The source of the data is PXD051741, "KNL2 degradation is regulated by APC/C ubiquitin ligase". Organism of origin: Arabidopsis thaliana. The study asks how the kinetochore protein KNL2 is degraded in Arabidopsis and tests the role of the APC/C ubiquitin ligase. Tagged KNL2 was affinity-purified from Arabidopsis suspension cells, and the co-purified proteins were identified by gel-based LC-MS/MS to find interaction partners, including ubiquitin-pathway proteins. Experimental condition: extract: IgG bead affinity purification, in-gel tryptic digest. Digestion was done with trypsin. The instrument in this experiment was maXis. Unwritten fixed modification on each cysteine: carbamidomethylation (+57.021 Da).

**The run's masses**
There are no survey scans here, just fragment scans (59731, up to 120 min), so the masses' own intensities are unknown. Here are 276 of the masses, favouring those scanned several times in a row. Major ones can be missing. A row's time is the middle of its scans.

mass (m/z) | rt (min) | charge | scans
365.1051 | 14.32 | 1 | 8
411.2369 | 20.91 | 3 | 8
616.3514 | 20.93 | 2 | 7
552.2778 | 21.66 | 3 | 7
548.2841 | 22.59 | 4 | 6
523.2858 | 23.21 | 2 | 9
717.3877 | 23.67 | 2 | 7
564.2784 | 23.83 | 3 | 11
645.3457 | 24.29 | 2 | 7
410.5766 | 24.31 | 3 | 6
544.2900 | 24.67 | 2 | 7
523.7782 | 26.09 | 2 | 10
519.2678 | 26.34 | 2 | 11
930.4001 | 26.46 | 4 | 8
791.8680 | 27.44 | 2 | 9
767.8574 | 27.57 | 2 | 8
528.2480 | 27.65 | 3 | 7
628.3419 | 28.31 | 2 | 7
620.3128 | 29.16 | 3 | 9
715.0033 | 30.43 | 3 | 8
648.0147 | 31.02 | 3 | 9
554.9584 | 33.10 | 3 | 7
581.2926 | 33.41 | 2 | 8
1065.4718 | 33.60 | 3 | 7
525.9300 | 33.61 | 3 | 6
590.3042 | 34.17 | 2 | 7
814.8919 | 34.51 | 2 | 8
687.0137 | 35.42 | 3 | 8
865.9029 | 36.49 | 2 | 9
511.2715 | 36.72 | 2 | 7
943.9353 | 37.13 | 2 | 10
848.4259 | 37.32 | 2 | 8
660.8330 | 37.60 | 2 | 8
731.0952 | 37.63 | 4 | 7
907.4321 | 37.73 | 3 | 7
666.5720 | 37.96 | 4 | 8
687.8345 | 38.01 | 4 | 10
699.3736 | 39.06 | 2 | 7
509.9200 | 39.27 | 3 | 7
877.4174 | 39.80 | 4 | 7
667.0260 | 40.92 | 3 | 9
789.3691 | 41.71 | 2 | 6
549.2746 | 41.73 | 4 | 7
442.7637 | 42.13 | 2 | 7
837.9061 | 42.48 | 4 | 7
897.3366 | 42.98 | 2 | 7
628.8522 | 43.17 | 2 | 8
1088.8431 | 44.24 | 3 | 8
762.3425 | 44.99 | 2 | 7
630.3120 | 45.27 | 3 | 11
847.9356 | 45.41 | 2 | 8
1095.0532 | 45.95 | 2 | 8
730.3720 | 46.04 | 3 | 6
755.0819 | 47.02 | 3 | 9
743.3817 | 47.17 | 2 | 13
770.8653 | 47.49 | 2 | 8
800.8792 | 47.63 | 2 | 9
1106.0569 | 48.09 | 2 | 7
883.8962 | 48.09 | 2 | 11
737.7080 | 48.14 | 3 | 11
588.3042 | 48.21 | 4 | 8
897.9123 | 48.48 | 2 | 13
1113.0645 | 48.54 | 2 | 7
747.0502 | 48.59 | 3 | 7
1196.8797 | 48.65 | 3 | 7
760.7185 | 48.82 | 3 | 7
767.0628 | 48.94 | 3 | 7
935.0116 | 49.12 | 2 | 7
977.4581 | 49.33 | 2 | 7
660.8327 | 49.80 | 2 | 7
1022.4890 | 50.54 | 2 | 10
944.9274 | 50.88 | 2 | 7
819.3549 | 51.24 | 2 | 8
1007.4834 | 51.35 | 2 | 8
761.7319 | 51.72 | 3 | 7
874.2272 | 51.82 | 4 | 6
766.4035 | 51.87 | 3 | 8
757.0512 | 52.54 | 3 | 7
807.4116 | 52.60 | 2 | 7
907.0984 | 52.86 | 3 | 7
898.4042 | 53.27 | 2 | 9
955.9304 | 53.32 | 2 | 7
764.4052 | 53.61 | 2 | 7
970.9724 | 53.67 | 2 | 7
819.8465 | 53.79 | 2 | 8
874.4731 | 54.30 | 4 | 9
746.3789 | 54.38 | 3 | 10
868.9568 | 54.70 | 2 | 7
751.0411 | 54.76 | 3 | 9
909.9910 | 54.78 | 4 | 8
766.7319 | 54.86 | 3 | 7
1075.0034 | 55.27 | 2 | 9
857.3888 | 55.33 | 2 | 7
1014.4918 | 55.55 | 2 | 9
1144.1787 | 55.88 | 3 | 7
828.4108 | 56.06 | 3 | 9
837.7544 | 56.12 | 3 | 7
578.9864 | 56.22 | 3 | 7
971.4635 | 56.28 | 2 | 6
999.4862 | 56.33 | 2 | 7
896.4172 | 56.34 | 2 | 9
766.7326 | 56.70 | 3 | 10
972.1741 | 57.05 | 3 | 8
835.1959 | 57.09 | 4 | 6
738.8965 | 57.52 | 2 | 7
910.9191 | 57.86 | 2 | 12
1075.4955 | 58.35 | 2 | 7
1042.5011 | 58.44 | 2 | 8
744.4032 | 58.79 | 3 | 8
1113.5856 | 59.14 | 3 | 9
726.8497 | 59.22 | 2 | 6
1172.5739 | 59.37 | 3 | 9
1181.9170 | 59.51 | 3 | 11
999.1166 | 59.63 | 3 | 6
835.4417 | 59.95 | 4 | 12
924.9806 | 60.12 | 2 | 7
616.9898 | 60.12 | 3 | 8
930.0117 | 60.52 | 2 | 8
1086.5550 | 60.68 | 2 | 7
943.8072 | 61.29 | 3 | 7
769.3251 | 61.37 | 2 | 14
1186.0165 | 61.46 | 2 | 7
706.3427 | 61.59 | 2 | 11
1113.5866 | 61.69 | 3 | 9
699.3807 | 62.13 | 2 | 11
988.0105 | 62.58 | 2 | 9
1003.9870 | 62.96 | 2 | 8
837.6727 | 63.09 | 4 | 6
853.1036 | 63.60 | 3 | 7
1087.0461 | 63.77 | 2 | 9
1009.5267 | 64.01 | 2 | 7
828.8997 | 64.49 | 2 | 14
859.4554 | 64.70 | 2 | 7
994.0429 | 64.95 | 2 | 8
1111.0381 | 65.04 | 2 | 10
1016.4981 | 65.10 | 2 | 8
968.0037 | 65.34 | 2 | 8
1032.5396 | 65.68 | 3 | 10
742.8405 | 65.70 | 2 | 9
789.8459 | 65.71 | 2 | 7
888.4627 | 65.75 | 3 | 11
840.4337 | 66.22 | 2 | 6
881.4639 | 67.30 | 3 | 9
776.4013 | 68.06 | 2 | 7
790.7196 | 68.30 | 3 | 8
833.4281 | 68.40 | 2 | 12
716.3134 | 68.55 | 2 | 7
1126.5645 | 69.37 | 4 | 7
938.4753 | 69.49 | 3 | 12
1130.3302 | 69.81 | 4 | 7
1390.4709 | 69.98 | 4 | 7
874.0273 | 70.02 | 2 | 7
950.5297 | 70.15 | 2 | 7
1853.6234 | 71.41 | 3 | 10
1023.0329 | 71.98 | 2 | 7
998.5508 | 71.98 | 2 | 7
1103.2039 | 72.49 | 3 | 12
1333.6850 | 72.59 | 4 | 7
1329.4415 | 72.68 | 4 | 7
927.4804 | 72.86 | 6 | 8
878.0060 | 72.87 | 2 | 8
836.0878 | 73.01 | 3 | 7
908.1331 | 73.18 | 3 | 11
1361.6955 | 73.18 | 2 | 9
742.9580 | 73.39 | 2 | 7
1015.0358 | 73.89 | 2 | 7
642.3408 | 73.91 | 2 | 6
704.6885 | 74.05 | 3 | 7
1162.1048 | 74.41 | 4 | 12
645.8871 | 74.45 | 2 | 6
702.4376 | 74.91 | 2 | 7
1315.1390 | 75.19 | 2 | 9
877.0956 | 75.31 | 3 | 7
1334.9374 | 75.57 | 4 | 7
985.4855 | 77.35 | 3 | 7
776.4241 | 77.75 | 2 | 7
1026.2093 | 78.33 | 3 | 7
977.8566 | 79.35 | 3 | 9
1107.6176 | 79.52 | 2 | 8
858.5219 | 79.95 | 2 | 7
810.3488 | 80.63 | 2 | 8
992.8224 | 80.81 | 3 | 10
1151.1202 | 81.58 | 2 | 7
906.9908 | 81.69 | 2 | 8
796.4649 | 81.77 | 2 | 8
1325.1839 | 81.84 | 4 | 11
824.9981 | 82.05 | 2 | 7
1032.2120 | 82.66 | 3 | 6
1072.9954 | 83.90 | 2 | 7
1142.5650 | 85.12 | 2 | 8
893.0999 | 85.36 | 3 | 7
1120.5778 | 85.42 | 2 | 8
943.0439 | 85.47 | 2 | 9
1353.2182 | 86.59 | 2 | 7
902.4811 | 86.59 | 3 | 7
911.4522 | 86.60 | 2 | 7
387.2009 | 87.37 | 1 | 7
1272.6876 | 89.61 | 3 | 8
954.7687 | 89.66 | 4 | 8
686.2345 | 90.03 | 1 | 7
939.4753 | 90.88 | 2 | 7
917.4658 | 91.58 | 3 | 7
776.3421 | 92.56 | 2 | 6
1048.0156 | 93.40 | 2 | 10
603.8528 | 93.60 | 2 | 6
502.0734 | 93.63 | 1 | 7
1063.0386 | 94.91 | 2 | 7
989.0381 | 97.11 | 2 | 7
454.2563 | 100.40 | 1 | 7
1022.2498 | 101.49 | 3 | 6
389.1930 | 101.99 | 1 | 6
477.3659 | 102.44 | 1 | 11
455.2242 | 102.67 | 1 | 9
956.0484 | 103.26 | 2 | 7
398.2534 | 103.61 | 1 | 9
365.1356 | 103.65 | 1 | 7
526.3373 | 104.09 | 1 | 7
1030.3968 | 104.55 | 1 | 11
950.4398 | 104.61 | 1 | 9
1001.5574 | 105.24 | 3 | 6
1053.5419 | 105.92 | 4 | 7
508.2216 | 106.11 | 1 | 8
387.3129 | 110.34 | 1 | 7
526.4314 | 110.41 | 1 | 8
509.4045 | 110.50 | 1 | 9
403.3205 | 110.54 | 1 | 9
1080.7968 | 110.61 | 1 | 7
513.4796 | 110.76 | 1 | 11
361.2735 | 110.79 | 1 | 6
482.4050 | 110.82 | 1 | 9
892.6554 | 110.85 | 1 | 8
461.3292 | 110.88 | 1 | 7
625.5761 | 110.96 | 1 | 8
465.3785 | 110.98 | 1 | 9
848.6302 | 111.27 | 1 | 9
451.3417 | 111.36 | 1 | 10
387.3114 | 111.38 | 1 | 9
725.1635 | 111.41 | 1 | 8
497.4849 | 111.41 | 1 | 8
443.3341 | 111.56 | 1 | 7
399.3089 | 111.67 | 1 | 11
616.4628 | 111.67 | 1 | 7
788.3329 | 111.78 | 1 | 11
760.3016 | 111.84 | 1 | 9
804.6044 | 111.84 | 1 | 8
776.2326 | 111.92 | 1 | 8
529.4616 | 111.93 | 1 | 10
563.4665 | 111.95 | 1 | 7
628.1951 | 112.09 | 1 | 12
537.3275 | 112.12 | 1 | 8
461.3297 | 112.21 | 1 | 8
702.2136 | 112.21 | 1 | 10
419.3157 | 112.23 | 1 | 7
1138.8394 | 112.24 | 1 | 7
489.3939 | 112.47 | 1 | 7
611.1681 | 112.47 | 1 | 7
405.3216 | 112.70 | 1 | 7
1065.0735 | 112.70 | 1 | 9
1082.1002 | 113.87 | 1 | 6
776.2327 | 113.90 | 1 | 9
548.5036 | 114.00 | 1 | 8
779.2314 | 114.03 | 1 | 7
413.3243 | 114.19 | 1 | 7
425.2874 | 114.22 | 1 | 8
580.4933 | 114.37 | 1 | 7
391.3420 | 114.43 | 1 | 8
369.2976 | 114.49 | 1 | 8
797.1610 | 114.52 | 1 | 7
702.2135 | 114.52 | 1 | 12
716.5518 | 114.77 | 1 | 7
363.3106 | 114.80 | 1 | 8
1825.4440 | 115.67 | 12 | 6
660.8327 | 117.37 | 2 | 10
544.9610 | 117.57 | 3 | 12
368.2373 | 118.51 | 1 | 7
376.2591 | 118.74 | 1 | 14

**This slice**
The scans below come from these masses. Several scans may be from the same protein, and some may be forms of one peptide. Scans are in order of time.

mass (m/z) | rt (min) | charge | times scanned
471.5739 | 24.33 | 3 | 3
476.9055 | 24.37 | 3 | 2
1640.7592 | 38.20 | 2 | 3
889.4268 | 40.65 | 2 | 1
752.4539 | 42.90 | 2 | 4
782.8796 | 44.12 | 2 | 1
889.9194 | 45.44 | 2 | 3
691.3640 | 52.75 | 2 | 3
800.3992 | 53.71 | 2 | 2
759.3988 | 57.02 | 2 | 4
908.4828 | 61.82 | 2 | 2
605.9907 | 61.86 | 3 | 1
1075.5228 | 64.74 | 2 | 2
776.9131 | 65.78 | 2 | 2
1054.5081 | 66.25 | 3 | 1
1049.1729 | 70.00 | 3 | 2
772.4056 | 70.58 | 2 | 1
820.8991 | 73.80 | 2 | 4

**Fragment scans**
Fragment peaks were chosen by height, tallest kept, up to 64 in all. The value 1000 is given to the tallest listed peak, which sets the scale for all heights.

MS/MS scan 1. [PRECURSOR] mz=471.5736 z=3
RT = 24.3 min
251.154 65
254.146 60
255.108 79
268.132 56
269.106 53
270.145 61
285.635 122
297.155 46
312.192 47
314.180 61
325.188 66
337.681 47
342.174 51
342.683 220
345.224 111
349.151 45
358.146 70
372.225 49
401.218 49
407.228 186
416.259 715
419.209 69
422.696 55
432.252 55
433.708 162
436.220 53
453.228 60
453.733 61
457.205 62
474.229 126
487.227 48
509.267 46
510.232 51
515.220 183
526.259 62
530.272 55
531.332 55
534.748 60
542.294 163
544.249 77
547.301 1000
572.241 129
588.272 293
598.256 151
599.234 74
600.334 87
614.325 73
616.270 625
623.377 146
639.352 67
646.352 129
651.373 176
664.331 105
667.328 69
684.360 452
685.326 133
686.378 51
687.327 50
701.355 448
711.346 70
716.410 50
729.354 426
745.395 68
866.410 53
Suggested sequence: DRENTIHMAIGR
Assignment confidence: 99%
Source protein: hypothetical protein (AT9943_LOCUS15640, A0A7G2F313)
Fragment ions: 255.108 b2-17, 269.106 int. HM, 342.683 y6^2, 345.224 y3, 416.259 y4, 433.708 b7^2, 453.228 int. IHMA, 487.227 a4, 515.220 b4, 530.272 y5-17, 534.748 b9^2, 547.301 y5, 588.272 a5, 598.256 b5-18, 616.270 b5, 667.328 y6-17, 684.360 y6, 701.355 a6, 711.346 b6-18, 729.354 b6, 866.410 b7

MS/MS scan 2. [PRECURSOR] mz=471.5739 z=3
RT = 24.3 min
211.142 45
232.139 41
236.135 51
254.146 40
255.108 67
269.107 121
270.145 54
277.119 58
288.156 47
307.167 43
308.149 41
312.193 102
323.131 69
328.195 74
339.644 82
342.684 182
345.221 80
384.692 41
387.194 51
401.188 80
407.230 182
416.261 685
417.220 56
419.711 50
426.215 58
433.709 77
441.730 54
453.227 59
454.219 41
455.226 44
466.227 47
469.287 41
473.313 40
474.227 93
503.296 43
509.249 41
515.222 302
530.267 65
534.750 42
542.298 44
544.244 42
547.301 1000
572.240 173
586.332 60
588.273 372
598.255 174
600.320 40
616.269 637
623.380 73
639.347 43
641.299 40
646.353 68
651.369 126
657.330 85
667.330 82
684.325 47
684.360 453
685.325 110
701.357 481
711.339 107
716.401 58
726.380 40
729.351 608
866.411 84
Same precursor as scan 1 and at about the same time. Shared peaks include that scan's b7, b7^2, b9^2, y3, y4, y5, y6 and y6^2.
Suggested sequence: DRENTIHMAIGR
Assignment confidence: 99%
Source protein: hypothetical protein (AT9943_LOCUS15640, A0A7G2F313)
Fragment ions: 232.139 y2, 255.108 b2-17, 269.107 int. HM, 328.195 y3-17, 342.684 y6^2, 345.221 y3, 416.261 y4, 433.709 b7^2, 453.227 int. IHMA, 515.222 b4, 534.750 b9^2, 547.301 y5, 588.273 a5, 598.255 b5-18, 616.269 b5, 667.330 y6-17, 684.360 y6, 701.357 a6, 711.339 b6-18, 729.351 b6, 866.411 b7

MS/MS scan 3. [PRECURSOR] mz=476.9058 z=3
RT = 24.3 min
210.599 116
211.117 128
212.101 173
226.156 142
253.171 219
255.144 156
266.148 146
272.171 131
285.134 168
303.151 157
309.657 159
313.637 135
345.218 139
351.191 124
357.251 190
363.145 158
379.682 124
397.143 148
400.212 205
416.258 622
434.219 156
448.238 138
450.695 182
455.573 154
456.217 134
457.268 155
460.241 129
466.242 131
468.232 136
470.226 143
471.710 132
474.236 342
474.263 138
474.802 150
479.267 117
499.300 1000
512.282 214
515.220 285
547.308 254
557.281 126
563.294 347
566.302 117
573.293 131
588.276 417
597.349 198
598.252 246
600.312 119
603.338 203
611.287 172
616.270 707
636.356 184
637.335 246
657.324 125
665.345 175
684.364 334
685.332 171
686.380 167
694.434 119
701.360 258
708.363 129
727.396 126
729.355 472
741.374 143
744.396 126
Relative to scan 2, the neutral mass is about 16.00 Da heavier. Recurring here: that scan's b4, b5, b6 and y4. Moved by the same mass: scan 2's y5 to 563.294.
Suggested sequence: DRENTIHM[+15.9949]AIGR
Assignment confidence: 90%
Source protein: hypothetical protein (AT9943_LOCUS15640, A0A7G2F313)
Fragment ions: 416.258 y4, 455.573 p-64^3, 466.242 int. NTIH, 499.300 y5-64, 515.220 b4, 563.294 y5, 588.276 a5, 598.252 b5-18, 616.270 b5, 636.356 y6-64, 701.360 a6, 729.355 b6

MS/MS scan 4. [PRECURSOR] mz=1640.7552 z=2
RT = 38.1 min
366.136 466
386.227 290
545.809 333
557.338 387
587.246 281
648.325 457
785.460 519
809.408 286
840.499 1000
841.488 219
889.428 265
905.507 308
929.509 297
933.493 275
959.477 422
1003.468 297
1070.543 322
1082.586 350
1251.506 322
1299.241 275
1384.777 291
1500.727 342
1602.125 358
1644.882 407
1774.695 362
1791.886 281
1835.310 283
Suggested sequence: not identified

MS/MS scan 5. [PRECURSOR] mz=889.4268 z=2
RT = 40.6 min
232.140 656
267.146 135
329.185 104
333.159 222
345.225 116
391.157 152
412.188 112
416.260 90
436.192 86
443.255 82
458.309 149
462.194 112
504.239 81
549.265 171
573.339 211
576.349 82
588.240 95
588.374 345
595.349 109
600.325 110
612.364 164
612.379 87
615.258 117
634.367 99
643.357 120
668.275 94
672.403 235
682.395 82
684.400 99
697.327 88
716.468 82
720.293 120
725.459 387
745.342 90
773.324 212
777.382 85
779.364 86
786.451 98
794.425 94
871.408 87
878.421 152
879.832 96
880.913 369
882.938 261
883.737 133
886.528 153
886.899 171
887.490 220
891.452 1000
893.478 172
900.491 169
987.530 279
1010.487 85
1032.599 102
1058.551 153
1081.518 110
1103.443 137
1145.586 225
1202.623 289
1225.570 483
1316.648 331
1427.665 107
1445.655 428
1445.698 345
Suggested sequence: NAFENGSASNNVDLIGR
Assignment confidence: 99%
Source protein: hypothetical protein (AT9943_LOCUS15640, A0A7G2F313)
Fragment ions: 232.140 y2, 333.159 b3, 345.225 y3, 458.309 y4, 462.194 b4, 573.339 y5, 615.258 b6-18, 672.403 y6, 720.293 b7, 773.324 b8-18, 786.451 y7, 880.913 p-17^2, 900.491 y8, 987.530 y9, 1058.551 y10, 1145.586 y11, 1202.623 y12, 1316.648 y13, 1427.665 y14-18, 1445.698 y14

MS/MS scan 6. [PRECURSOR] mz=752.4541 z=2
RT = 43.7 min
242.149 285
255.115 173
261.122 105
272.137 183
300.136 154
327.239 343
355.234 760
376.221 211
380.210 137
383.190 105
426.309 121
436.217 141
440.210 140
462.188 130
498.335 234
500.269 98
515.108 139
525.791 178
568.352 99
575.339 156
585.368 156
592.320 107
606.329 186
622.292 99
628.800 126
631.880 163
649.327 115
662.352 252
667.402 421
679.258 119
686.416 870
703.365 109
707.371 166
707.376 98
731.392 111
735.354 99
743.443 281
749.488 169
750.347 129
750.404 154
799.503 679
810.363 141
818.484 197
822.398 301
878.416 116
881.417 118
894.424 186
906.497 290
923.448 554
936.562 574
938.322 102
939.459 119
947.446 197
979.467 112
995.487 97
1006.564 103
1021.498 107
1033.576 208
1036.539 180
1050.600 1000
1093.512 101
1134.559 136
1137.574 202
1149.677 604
Suggested sequence: AVALVNHLTSPLLR
Assignment confidence: 99%
Source protein: hypothetical protein (AT9943_LOCUS15640, A0A7G2F313)
Fragment ions: 242.149 b3, 327.239 a4, 355.234 b4, 498.335 y4, 568.352 b6, 575.339 y10^2, 585.368 y5, 631.880 y11^2, 667.402 y12^2, 686.416 y6, 743.443 p-18^2, 799.503 y7, 818.484 b8, 936.562 y8, 1006.564 b10, 1033.576 y9-17, 1050.600 y9, 1149.677 y10

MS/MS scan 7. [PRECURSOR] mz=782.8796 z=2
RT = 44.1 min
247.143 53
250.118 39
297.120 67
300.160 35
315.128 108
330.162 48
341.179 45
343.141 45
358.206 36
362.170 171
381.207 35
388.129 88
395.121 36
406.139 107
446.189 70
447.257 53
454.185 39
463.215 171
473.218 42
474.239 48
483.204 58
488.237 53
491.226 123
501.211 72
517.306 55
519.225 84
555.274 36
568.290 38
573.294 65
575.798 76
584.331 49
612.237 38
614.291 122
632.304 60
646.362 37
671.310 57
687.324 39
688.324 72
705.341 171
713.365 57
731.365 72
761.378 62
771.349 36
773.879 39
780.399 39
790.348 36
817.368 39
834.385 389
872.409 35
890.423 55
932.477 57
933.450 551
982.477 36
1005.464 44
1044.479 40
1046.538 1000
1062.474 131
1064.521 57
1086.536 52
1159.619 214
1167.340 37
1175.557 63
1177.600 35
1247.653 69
Suggested sequence: TGCSILVEELNSDK
Assignment confidence: 90%
Source protein: hypothetical protein (AT9943_LOCUS15640, A0A7G2F313)
Fragment ions: 388.129 b4-18, 406.139 b4, 446.189 y4-17, 463.215 y4, 474.239 int. CSIL, 491.226 a5, 501.211 b5-18, 519.225 b5, 614.291 b6-18, 632.304 b6, 687.324 y6-18, 688.324 y6-17, 705.341 y6, 713.365 b7-18, 731.365 b7, 773.879 p-18^2, 834.385 y7, 933.450 y8, 1046.538 y9, 1159.619 y10

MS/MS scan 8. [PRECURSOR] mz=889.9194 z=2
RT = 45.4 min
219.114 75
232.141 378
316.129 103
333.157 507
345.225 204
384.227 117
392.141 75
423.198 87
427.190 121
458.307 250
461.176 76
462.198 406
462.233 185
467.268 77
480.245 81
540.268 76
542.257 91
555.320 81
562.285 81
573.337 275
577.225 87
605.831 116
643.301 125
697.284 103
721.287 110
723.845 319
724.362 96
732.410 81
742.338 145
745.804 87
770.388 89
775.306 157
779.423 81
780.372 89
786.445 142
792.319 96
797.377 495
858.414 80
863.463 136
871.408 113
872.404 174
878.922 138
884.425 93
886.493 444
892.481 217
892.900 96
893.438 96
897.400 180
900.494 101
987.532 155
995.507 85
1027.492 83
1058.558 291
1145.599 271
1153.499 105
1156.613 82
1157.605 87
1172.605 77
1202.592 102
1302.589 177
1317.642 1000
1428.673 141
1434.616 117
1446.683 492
Compared with scan 5, the neutral mass is about 0.99 Da heavier. The peaks in common include that scan's y3, y4, y5, y7, y8, y9, y10 and y11. Moved by the same mass: that scan's b7 to 721.287, y13 to 1317.642, y14 to 1446.683.
Suggested sequence: NAFEN[+0.9840]GSASNNVDLIGR
Assignment confidence: 99%
Source protein: hypothetical protein (AT9943_LOCUS15640, A0A7G2F313)
Fragment ions: 219.114 int. AF, 232.141 y2, 316.129 b3-17, 333.157 b3, 345.225 y3, 458.307 y4, 462.198 b4, 555.320 y5-18, 573.337 y5, 577.225 b5, 721.287 b7, 723.845 y14^2, 786.445 y7, 792.319 b8, 797.377 y15^2, 900.494 y8, 987.532 y9, 1058.558 y10, 1145.599 y11, 1317.642 y13, 1428.673 y14-18, 1434.616 b14, 1446.683 y14

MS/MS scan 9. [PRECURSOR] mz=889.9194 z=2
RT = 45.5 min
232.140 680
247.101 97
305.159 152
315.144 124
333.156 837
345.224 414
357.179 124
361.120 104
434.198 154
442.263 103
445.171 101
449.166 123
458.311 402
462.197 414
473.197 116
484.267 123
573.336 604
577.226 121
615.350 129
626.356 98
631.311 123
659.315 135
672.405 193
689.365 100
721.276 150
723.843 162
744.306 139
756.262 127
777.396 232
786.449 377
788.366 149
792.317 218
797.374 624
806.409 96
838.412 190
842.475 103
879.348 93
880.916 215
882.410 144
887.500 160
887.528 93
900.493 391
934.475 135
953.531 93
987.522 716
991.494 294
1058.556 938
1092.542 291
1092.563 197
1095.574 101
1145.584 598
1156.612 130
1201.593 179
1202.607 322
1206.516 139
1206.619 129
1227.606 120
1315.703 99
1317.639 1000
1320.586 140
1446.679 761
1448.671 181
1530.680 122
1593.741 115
Same precursor as scan 8 and at about the same time. Shared peaks include scan 8's y8, y9, y10, y11, y13, y14, y14^2 and y15^2.
Suggested sequence: NAFEN[+0.9840]GSASNNVDLIGR
Assignment confidence: 99%
Source protein: hypothetical protein (AT9943_LOCUS15640, A0A7G2F313)
Fragment ions: 232.140 y2, 305.159 a3, 315.144 b3-18, 333.156 b3, 345.224 y3, 445.171 b4-17, 449.166 int. FEN[+0.9840]G, 458.311 y4, 462.197 b4, 573.336 y5, 577.226 b5, 659.315 y13^2, 672.405 y6, 721.276 b7, 723.843 y14^2, 786.449 y7, 788.366 y15-18^2, 792.317 b8, 797.374 y15^2, 879.348 b9, 880.916 p-18^2, 900.493 y8, 987.522 y9, 1058.556 y10, 1145.584 y11, 1202.607 y12, 1206.516 b12, 1317.639 y13, 1446.679 y14, 1530.680 b15-17, 1593.741 y15

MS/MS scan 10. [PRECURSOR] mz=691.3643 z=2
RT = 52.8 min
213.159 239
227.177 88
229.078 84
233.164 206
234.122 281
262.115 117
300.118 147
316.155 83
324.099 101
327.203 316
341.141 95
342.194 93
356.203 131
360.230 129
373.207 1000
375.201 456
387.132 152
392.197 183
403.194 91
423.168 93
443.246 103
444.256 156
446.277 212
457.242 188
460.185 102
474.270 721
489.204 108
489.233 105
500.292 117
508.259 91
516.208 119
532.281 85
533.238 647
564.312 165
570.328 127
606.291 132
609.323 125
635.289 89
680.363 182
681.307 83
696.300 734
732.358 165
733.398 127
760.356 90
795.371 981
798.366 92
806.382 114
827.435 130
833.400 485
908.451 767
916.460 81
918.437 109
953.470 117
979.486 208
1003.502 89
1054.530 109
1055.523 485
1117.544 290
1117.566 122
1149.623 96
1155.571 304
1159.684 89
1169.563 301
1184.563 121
Suggested sequence: VLNFLVYCPEK
Assignment confidence: 99%
Source protein: hypothetical protein (AT9943_LOCUS15640, A0A7G2F313)
Fragment ions: 213.159 b2, 324.099 int. YC, 327.203 b3, 360.230 int. FLV, 373.207 y3, 375.201 int. LNF, 387.132 int. CPE, 423.168 int. VYC, 446.277 a4, 457.242 b4-17, 474.270 b4, 516.208 y4-17, 533.238 y4, 570.328 b5-17, 696.300 y5, 795.371 y6, 908.451 y7, 1055.523 y8, 1169.563 y9

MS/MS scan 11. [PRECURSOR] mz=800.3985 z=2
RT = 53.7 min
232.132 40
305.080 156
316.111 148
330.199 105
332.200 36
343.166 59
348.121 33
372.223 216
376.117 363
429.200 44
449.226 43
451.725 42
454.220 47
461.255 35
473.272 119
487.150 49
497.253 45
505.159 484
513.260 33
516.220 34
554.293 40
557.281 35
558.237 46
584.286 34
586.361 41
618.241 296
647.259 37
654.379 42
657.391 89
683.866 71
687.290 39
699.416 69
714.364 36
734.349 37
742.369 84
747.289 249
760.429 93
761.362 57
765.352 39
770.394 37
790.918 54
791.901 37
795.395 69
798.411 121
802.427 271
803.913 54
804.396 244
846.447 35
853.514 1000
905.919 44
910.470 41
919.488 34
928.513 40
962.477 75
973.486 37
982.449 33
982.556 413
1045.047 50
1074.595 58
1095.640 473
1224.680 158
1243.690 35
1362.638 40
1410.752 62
Suggested sequence: [+42.0106]-M[+15.9949]DAELEPVALTPQK
Assignment confidence: 99%
Source protein: hypothetical protein (AT9943_LOCUS15640, A0A7G2F313)
Fragment ions: 305.080 b2, 316.111 int. DAE, 348.121 a3, 372.223 y3, 376.117 b3, 429.200 int. DAEL, 473.272 y4, 487.150 b4-18, 505.159 b4, 586.361 y5, 618.241 b5, 657.391 y6, 747.289 b6, 853.514 y8, 982.556 y9, 1095.640 y10, 1224.680 y11, 1410.752 y13

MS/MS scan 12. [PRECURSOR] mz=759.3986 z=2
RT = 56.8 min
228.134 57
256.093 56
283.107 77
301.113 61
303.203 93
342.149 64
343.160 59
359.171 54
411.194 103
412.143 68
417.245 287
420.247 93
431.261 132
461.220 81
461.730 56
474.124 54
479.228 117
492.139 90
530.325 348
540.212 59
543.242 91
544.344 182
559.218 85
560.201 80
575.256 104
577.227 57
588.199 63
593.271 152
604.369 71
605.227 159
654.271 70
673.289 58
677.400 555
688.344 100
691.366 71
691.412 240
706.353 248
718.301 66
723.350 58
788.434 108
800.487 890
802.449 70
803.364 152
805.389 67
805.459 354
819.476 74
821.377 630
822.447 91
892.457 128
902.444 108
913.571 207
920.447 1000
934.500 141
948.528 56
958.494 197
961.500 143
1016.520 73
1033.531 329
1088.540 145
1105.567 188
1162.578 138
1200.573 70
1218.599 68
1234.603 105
Suggested sequence: DM[+15.9949]DNLIPVAISSVK
Assignment confidence: 90%
Source protein: hypothetical protein (AT9943_LOCUS15640, A0A7G2F313)
Fragment ions: 420.247 y4, 474.124 b4-18, 492.139 b4, 577.227 a5, 588.199 b5-17, 604.369 y6, 605.227 b5, 718.301 b6, 800.487 y8, 913.571 y9

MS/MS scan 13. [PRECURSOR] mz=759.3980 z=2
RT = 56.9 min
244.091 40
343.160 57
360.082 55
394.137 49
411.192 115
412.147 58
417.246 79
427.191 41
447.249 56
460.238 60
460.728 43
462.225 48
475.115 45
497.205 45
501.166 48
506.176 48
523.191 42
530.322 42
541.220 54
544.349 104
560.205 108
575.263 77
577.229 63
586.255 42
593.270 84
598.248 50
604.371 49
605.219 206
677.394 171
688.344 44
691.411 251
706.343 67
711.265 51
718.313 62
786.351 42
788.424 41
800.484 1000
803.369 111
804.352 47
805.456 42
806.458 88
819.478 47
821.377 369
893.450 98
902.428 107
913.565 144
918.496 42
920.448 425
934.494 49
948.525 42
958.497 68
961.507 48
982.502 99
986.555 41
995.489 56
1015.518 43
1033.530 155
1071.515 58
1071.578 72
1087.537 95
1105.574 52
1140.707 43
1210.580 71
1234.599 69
The same precursor as scan 12 and at about the same time. Recurring here: scan 12's b5, b6, y6, y8 and y9.
Suggested sequence: DM[+15.9949]DNLIPVAISSVK
Assignment confidence: 90%
Source protein: hypothetical protein (AT9943_LOCUS15640, A0A7G2F313)
Fragment ions: 343.160 int. DNL, 360.082 b3-18, 475.115 b4-17, 577.229 a5, 604.371 y6, 605.219 b5, 718.313 b6, 800.484 y8, 913.565 y9, 1140.707 y11

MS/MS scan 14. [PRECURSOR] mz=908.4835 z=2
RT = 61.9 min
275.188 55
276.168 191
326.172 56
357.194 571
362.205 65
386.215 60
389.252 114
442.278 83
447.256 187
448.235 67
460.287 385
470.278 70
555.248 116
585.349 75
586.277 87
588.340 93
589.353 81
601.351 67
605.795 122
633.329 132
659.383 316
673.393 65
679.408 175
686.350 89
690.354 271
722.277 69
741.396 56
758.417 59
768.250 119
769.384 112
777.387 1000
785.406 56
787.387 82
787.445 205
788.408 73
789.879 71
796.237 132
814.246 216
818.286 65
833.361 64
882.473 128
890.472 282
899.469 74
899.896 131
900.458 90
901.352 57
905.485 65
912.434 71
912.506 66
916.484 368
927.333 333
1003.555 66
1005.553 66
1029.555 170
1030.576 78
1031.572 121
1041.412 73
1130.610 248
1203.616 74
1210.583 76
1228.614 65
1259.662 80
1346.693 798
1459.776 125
Suggested sequence: LGWISETIEQAQAITR
Assignment confidence: 99%
Source protein: hypothetical protein (AT9943_LOCUS15640, A0A7G2F313)
Fragment ions: 276.168 y2, 357.194 b3, 389.252 y3, 442.278 y4-18, 460.287 y4, 470.278 b4, 588.340 y5, 659.383 y6, 686.350 b6, 769.384 b7-18, 787.387 b7, 787.445 y7, 882.473 b8-18, 899.469 p-18^2, 916.484 y8, 1029.555 y9, 1130.610 y10, 1228.614 b11, 1259.662 y11, 1346.693 y12, 1459.776 y13

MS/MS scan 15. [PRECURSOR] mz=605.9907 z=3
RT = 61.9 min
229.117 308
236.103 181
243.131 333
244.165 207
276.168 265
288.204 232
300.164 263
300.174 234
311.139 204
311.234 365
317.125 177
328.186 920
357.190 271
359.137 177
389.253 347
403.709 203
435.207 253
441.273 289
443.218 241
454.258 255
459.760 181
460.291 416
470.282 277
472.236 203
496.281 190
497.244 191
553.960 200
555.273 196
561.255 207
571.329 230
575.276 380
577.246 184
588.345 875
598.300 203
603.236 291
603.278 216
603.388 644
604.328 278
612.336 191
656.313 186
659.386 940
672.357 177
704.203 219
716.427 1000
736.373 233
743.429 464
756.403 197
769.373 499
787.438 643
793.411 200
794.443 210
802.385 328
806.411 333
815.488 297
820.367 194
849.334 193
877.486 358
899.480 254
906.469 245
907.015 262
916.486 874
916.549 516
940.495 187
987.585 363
Same neutral mass as scan 14, at another charge and at about the same time. Recurring here: scan 14's b4, y2, y3, y4, y5, y6, y7 and y8.
Suggested sequence: LGWISETIEQAQAITR
Assignment confidence: 99%
Source protein: hypothetical protein (AT9943_LOCUS15640, A0A7G2F313)
Fragment ions: 276.168 y2, 357.190 b3, 389.253 y3, 460.291 y4, 470.282 b4, 571.329 y5-17, 588.345 y5, 659.386 y6, 769.373 b7-18, 787.438 y7, 916.486 y8

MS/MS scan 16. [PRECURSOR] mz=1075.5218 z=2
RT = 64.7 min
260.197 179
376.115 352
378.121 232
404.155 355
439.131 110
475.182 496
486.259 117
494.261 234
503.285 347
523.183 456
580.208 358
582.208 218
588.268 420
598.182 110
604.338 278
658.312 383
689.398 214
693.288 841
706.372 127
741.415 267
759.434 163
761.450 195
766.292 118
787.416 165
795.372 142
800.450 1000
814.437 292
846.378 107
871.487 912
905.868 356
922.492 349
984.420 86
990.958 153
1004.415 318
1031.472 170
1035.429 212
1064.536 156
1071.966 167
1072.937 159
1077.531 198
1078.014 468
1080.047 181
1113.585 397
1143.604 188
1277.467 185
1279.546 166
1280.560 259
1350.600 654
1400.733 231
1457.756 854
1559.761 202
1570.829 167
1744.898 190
Suggested sequence: [+42.0106]-M[+15.9949]DAFGIGSSLNQAPVTQDLK
Assignment confidence: 99%
Source protein: Protein PAT1 homolog (PAT1, Q0WPK4)
Fragment ions: 260.197 y2, 376.115 b3, 486.259 y4-17, 503.285 y4, 523.183 b4, 580.208 b5, 604.338 y5, 693.288 b6, 800.450 y7, 814.437 y16^2, 871.487 y8, 1113.585 y10, 1279.546 b12, 1280.560 b12 M+1, 1350.600 b13, 1400.733 y13, 1457.756 y14, 1570.829 y15

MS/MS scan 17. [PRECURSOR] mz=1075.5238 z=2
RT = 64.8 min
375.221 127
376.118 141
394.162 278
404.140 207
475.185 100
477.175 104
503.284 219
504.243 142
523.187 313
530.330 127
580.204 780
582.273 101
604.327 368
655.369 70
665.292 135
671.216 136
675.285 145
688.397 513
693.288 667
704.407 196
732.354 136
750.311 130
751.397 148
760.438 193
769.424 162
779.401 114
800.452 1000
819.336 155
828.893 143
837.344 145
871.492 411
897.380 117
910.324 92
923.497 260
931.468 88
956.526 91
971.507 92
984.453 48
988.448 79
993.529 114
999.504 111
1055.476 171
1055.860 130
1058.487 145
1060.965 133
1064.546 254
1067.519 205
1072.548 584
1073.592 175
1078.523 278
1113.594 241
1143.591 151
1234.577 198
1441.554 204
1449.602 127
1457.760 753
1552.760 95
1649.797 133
The same precursor as scan 16 and at about the same time. Shared peaks include scan 16's b5, b6, y4, y5, y7, y8, y10 and y14.
Suggested sequence: [+42.0106]-M[+15.9949]DAFGIGSSLNQAPVTQDLK
Assignment confidence: 99%
Source protein: Protein PAT1 homolog (PAT1, Q0WPK4)
Fragment ions: 375.221 y3, 376.118 b3, 503.284 y4, 523.187 b4, 580.204 b5, 604.327 y5, 665.292 a6, 675.285 b6-18, 693.288 b6, 750.311 b7, 800.452 y7, 819.336 b8-18, 837.344 b8, 871.492 y8, 923.497 y18^2, 1113.594 y10, 1457.760 y14

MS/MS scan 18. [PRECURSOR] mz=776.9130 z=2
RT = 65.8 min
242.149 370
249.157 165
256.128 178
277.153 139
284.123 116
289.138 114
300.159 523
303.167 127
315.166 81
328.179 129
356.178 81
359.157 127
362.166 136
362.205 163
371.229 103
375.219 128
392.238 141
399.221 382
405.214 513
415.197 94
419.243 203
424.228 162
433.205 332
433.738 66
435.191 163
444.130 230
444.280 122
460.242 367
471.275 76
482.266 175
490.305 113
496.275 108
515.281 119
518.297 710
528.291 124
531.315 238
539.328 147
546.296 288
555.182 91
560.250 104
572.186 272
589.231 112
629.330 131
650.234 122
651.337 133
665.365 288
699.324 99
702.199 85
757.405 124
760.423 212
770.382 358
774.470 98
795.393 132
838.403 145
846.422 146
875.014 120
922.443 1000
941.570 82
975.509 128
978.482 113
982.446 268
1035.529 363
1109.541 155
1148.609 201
Suggested sequence: YLQLIFPGSDLMR
Assignment confidence: 90%
Source protein: Protein PAT1 homolog (PAT1, Q0WPK4)
Fragment ions: 249.157 a2, 277.153 b2, 405.214 b3, 419.243 y3, 490.305 a4, 518.297 b4, 922.443 y8, 1035.529 y9, 1148.609 y10

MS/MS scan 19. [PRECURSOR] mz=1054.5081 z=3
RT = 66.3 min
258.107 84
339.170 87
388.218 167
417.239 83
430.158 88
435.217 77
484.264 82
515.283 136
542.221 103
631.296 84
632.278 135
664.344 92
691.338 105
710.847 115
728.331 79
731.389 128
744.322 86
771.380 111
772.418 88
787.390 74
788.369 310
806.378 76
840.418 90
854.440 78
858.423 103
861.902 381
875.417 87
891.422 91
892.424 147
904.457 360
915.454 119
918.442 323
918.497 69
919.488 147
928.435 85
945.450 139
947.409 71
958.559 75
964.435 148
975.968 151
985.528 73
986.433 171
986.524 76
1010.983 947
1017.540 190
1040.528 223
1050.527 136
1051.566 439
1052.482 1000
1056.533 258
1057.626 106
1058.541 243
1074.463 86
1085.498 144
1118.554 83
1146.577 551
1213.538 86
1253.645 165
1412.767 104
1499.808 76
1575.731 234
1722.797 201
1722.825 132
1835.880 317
Suggested sequence: SSSEPLSVASLPPIEGDMM[+15.9949]VVQPDVNDGFK
Assignment confidence: 35%
Next best: SSSEPLSVASLPPIEGDM[+15.9949]MVVQPDVNDGFK (confidence 25%)
These differ only in where the modification sits.
Source protein: hypothetical protein (AT9943_LOCUS15640, A0A7G2F313), if the peptide is right
Fragment ions (first sequence): 787.390 b8, 840.418 b9-18, 858.423 b9, 891.422 y8, 945.450 b10, 1040.528 b11-18, 1052.482 y19^2, 1058.541 b11, 1118.554 y10

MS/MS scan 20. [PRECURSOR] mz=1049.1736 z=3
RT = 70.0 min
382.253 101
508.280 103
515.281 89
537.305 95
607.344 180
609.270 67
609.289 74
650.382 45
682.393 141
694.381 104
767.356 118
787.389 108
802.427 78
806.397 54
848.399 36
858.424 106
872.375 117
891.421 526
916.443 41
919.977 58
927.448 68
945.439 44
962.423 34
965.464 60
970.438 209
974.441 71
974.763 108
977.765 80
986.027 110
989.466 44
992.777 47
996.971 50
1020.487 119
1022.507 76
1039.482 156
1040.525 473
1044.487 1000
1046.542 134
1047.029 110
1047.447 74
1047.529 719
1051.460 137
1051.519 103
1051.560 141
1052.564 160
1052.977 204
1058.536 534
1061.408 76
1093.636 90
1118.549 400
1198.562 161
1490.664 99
Suggested sequence: SSSEPLSVASLPPIEGDMMVVQPDVNDGFK
Assignment confidence: 60%
Source protein: hypothetical protein (AT9943_LOCUS15640, A0A7G2F313), if the peptide is right
Fragment ions: 609.289 int. PPIEGD, 787.389 b8, 858.424 b9, 891.421 y8, 927.448 b10-18, 945.439 b10, 1040.525 b11-18, 1044.487 y19^2, 1058.536 b11, 1118.549 y10

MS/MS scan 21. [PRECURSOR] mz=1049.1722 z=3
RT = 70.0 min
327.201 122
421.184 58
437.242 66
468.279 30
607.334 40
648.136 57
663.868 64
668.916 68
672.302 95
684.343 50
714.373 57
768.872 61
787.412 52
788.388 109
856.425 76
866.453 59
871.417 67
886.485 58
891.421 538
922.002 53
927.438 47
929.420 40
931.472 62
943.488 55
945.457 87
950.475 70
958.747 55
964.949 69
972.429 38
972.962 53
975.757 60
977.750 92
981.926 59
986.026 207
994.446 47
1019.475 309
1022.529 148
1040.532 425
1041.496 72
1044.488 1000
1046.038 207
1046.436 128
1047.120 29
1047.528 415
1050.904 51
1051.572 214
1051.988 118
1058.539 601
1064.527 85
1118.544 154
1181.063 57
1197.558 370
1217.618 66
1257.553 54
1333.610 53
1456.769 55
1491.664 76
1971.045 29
Suggested sequence: SSSEPLSVASLPPIEGDMMVVQPDVNDGFK
Assignment confidence: 60%
Source protein: hypothetical protein (AT9943_LOCUS15640, A0A7G2F313), if the peptide is right
Fragment ions: 327.201 int. VVQ, 437.242 int. PPIE, 468.279 int. PLSVA, 891.421 y8, 927.438 b10-18, 945.457 b10, 1019.475 y9, 1040.532 b11-18, 1044.488 y19^2, 1058.539 b11, 1118.544 y10, 1217.618 y11

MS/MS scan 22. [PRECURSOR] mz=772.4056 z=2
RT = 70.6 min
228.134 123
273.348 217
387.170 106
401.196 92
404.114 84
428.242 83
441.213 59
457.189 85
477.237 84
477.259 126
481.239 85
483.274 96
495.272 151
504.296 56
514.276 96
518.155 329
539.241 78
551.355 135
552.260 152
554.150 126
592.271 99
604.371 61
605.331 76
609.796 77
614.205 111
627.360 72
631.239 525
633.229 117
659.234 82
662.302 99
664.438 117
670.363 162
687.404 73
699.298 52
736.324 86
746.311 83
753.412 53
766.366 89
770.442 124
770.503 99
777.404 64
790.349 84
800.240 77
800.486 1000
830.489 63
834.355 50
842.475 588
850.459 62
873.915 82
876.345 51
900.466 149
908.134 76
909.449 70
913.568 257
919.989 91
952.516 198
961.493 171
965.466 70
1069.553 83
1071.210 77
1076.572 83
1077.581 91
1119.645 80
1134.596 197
Suggested sequence: [+42.0106]-DMDNLIPVAISSVK
Assignment confidence: 40%
Source protein: hypothetical protein (AT9943_LOCUS15640, A0A7G2F313), if the peptide is right
Fragment ions: 404.114 b3, 518.155 b4, 604.371 y6, 614.205 b5-17, 631.239 b5, 800.486 y8, 913.568 y9

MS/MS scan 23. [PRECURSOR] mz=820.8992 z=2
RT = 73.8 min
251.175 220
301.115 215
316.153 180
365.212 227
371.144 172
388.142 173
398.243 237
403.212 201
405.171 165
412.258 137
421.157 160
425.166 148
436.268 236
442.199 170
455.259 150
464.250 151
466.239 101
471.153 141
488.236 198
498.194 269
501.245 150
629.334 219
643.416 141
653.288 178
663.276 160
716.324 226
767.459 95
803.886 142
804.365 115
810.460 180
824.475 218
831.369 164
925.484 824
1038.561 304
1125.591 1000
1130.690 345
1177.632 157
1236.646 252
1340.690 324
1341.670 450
Suggested sequence: N[+0.9840]GQSQSLDDFLFLR
Assignment confidence: 90%
Source protein: Protein PAT1 homolog (PAT1, Q0WPK4)
Fragment ions: 301.115 b3, 316.153 int. SLD, 388.142 b4, 498.194 b5-18, 716.324 b7, 810.460 y6, 925.484 y7, 1038.561 y8, 1125.591 y9, 1236.646 y10-17, 1340.690 y11

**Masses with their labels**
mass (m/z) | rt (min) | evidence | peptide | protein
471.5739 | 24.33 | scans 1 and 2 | DRENTIHMAIGR | hypothetical protein (A0A7G2F313)
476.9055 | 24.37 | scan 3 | DRENTIHM[+15.9949]AIGR | hypothetical protein (A0A7G2F313)
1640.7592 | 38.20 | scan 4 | no label | -
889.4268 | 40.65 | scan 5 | NAFENGSASNNVDLIGR | hypothetical protein (A0A7G2F313)
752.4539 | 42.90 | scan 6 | AVALVNHLTSPLLR | hypothetical protein (A0A7G2F313)
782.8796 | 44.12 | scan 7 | TGCSILVEELNSDK | hypothetical protein (A0A7G2F313)
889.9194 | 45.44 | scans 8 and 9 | NAFEN[+0.9840]GSASNNVDLIGR | hypothetical protein (A0A7G2F313)
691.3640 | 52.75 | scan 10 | VLNFLVYCPEK | hypothetical protein (A0A7G2F313)
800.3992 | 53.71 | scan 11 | [+42.0106]-M[+15.9949]DAELEPVALTPQK | hypothetical protein (A0A7G2F313)
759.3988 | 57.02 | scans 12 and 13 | DM[+15.9949]DNLIPVAISSVK | hypothetical protein (A0A7G2F313)
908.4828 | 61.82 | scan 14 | LGWISETIEQAQAITR | hypothetical protein (A0A7G2F313)
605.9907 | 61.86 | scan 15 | LGWISETIEQAQAITR | hypothetical protein (A0A7G2F313)
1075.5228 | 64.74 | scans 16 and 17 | [+42.0106]-M[+15.9949]DAFGIGSSLNQAPVTQDLK | PAT1
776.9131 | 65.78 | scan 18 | YLQLIFPGSDLMR | PAT1
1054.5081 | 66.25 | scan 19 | SSSEPLSVASLPPIEGDMM[+15.9949]VVQPDVNDGFK (only a guess) | hypothetical protein (A0A7G2F313), if the peptide is right
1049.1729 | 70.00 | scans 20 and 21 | SSSEPLSVASLPPIEGDMMVVQPDVNDGFK (uncertain) | hypothetical protein (A0A7G2F313), if the peptide is right
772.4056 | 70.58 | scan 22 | [+42.0106]-DMDNLIPVAISSVK (only a guess) | hypothetical protein (A0A7G2F313), if the peptide is right
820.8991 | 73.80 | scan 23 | N[+0.9840]GQSQSLDDFLFLR | PAT1

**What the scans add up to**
- Scans 1, 2, 3, 5, 6, 7, 8, 9, 10, 11, 12, 13, 14 and 15: 8 peptides of hypothetical protein (AT9943_LOCUS15640, A0A7G2F313). These scans cover residues 1-14, 150-180, 189-200, 265-278, 282-292, 372-387 and 467-480 of its 1003 residues. Scans 19, 20, 21 and 22 may belong here too.
- Scans 16, 17, 18 and 23: 3 peptides of Protein PAT1 homolog (PAT1, Q0WPK4). These scans cover residues 1-20, 566-579 and 593-605 of its 793 residues.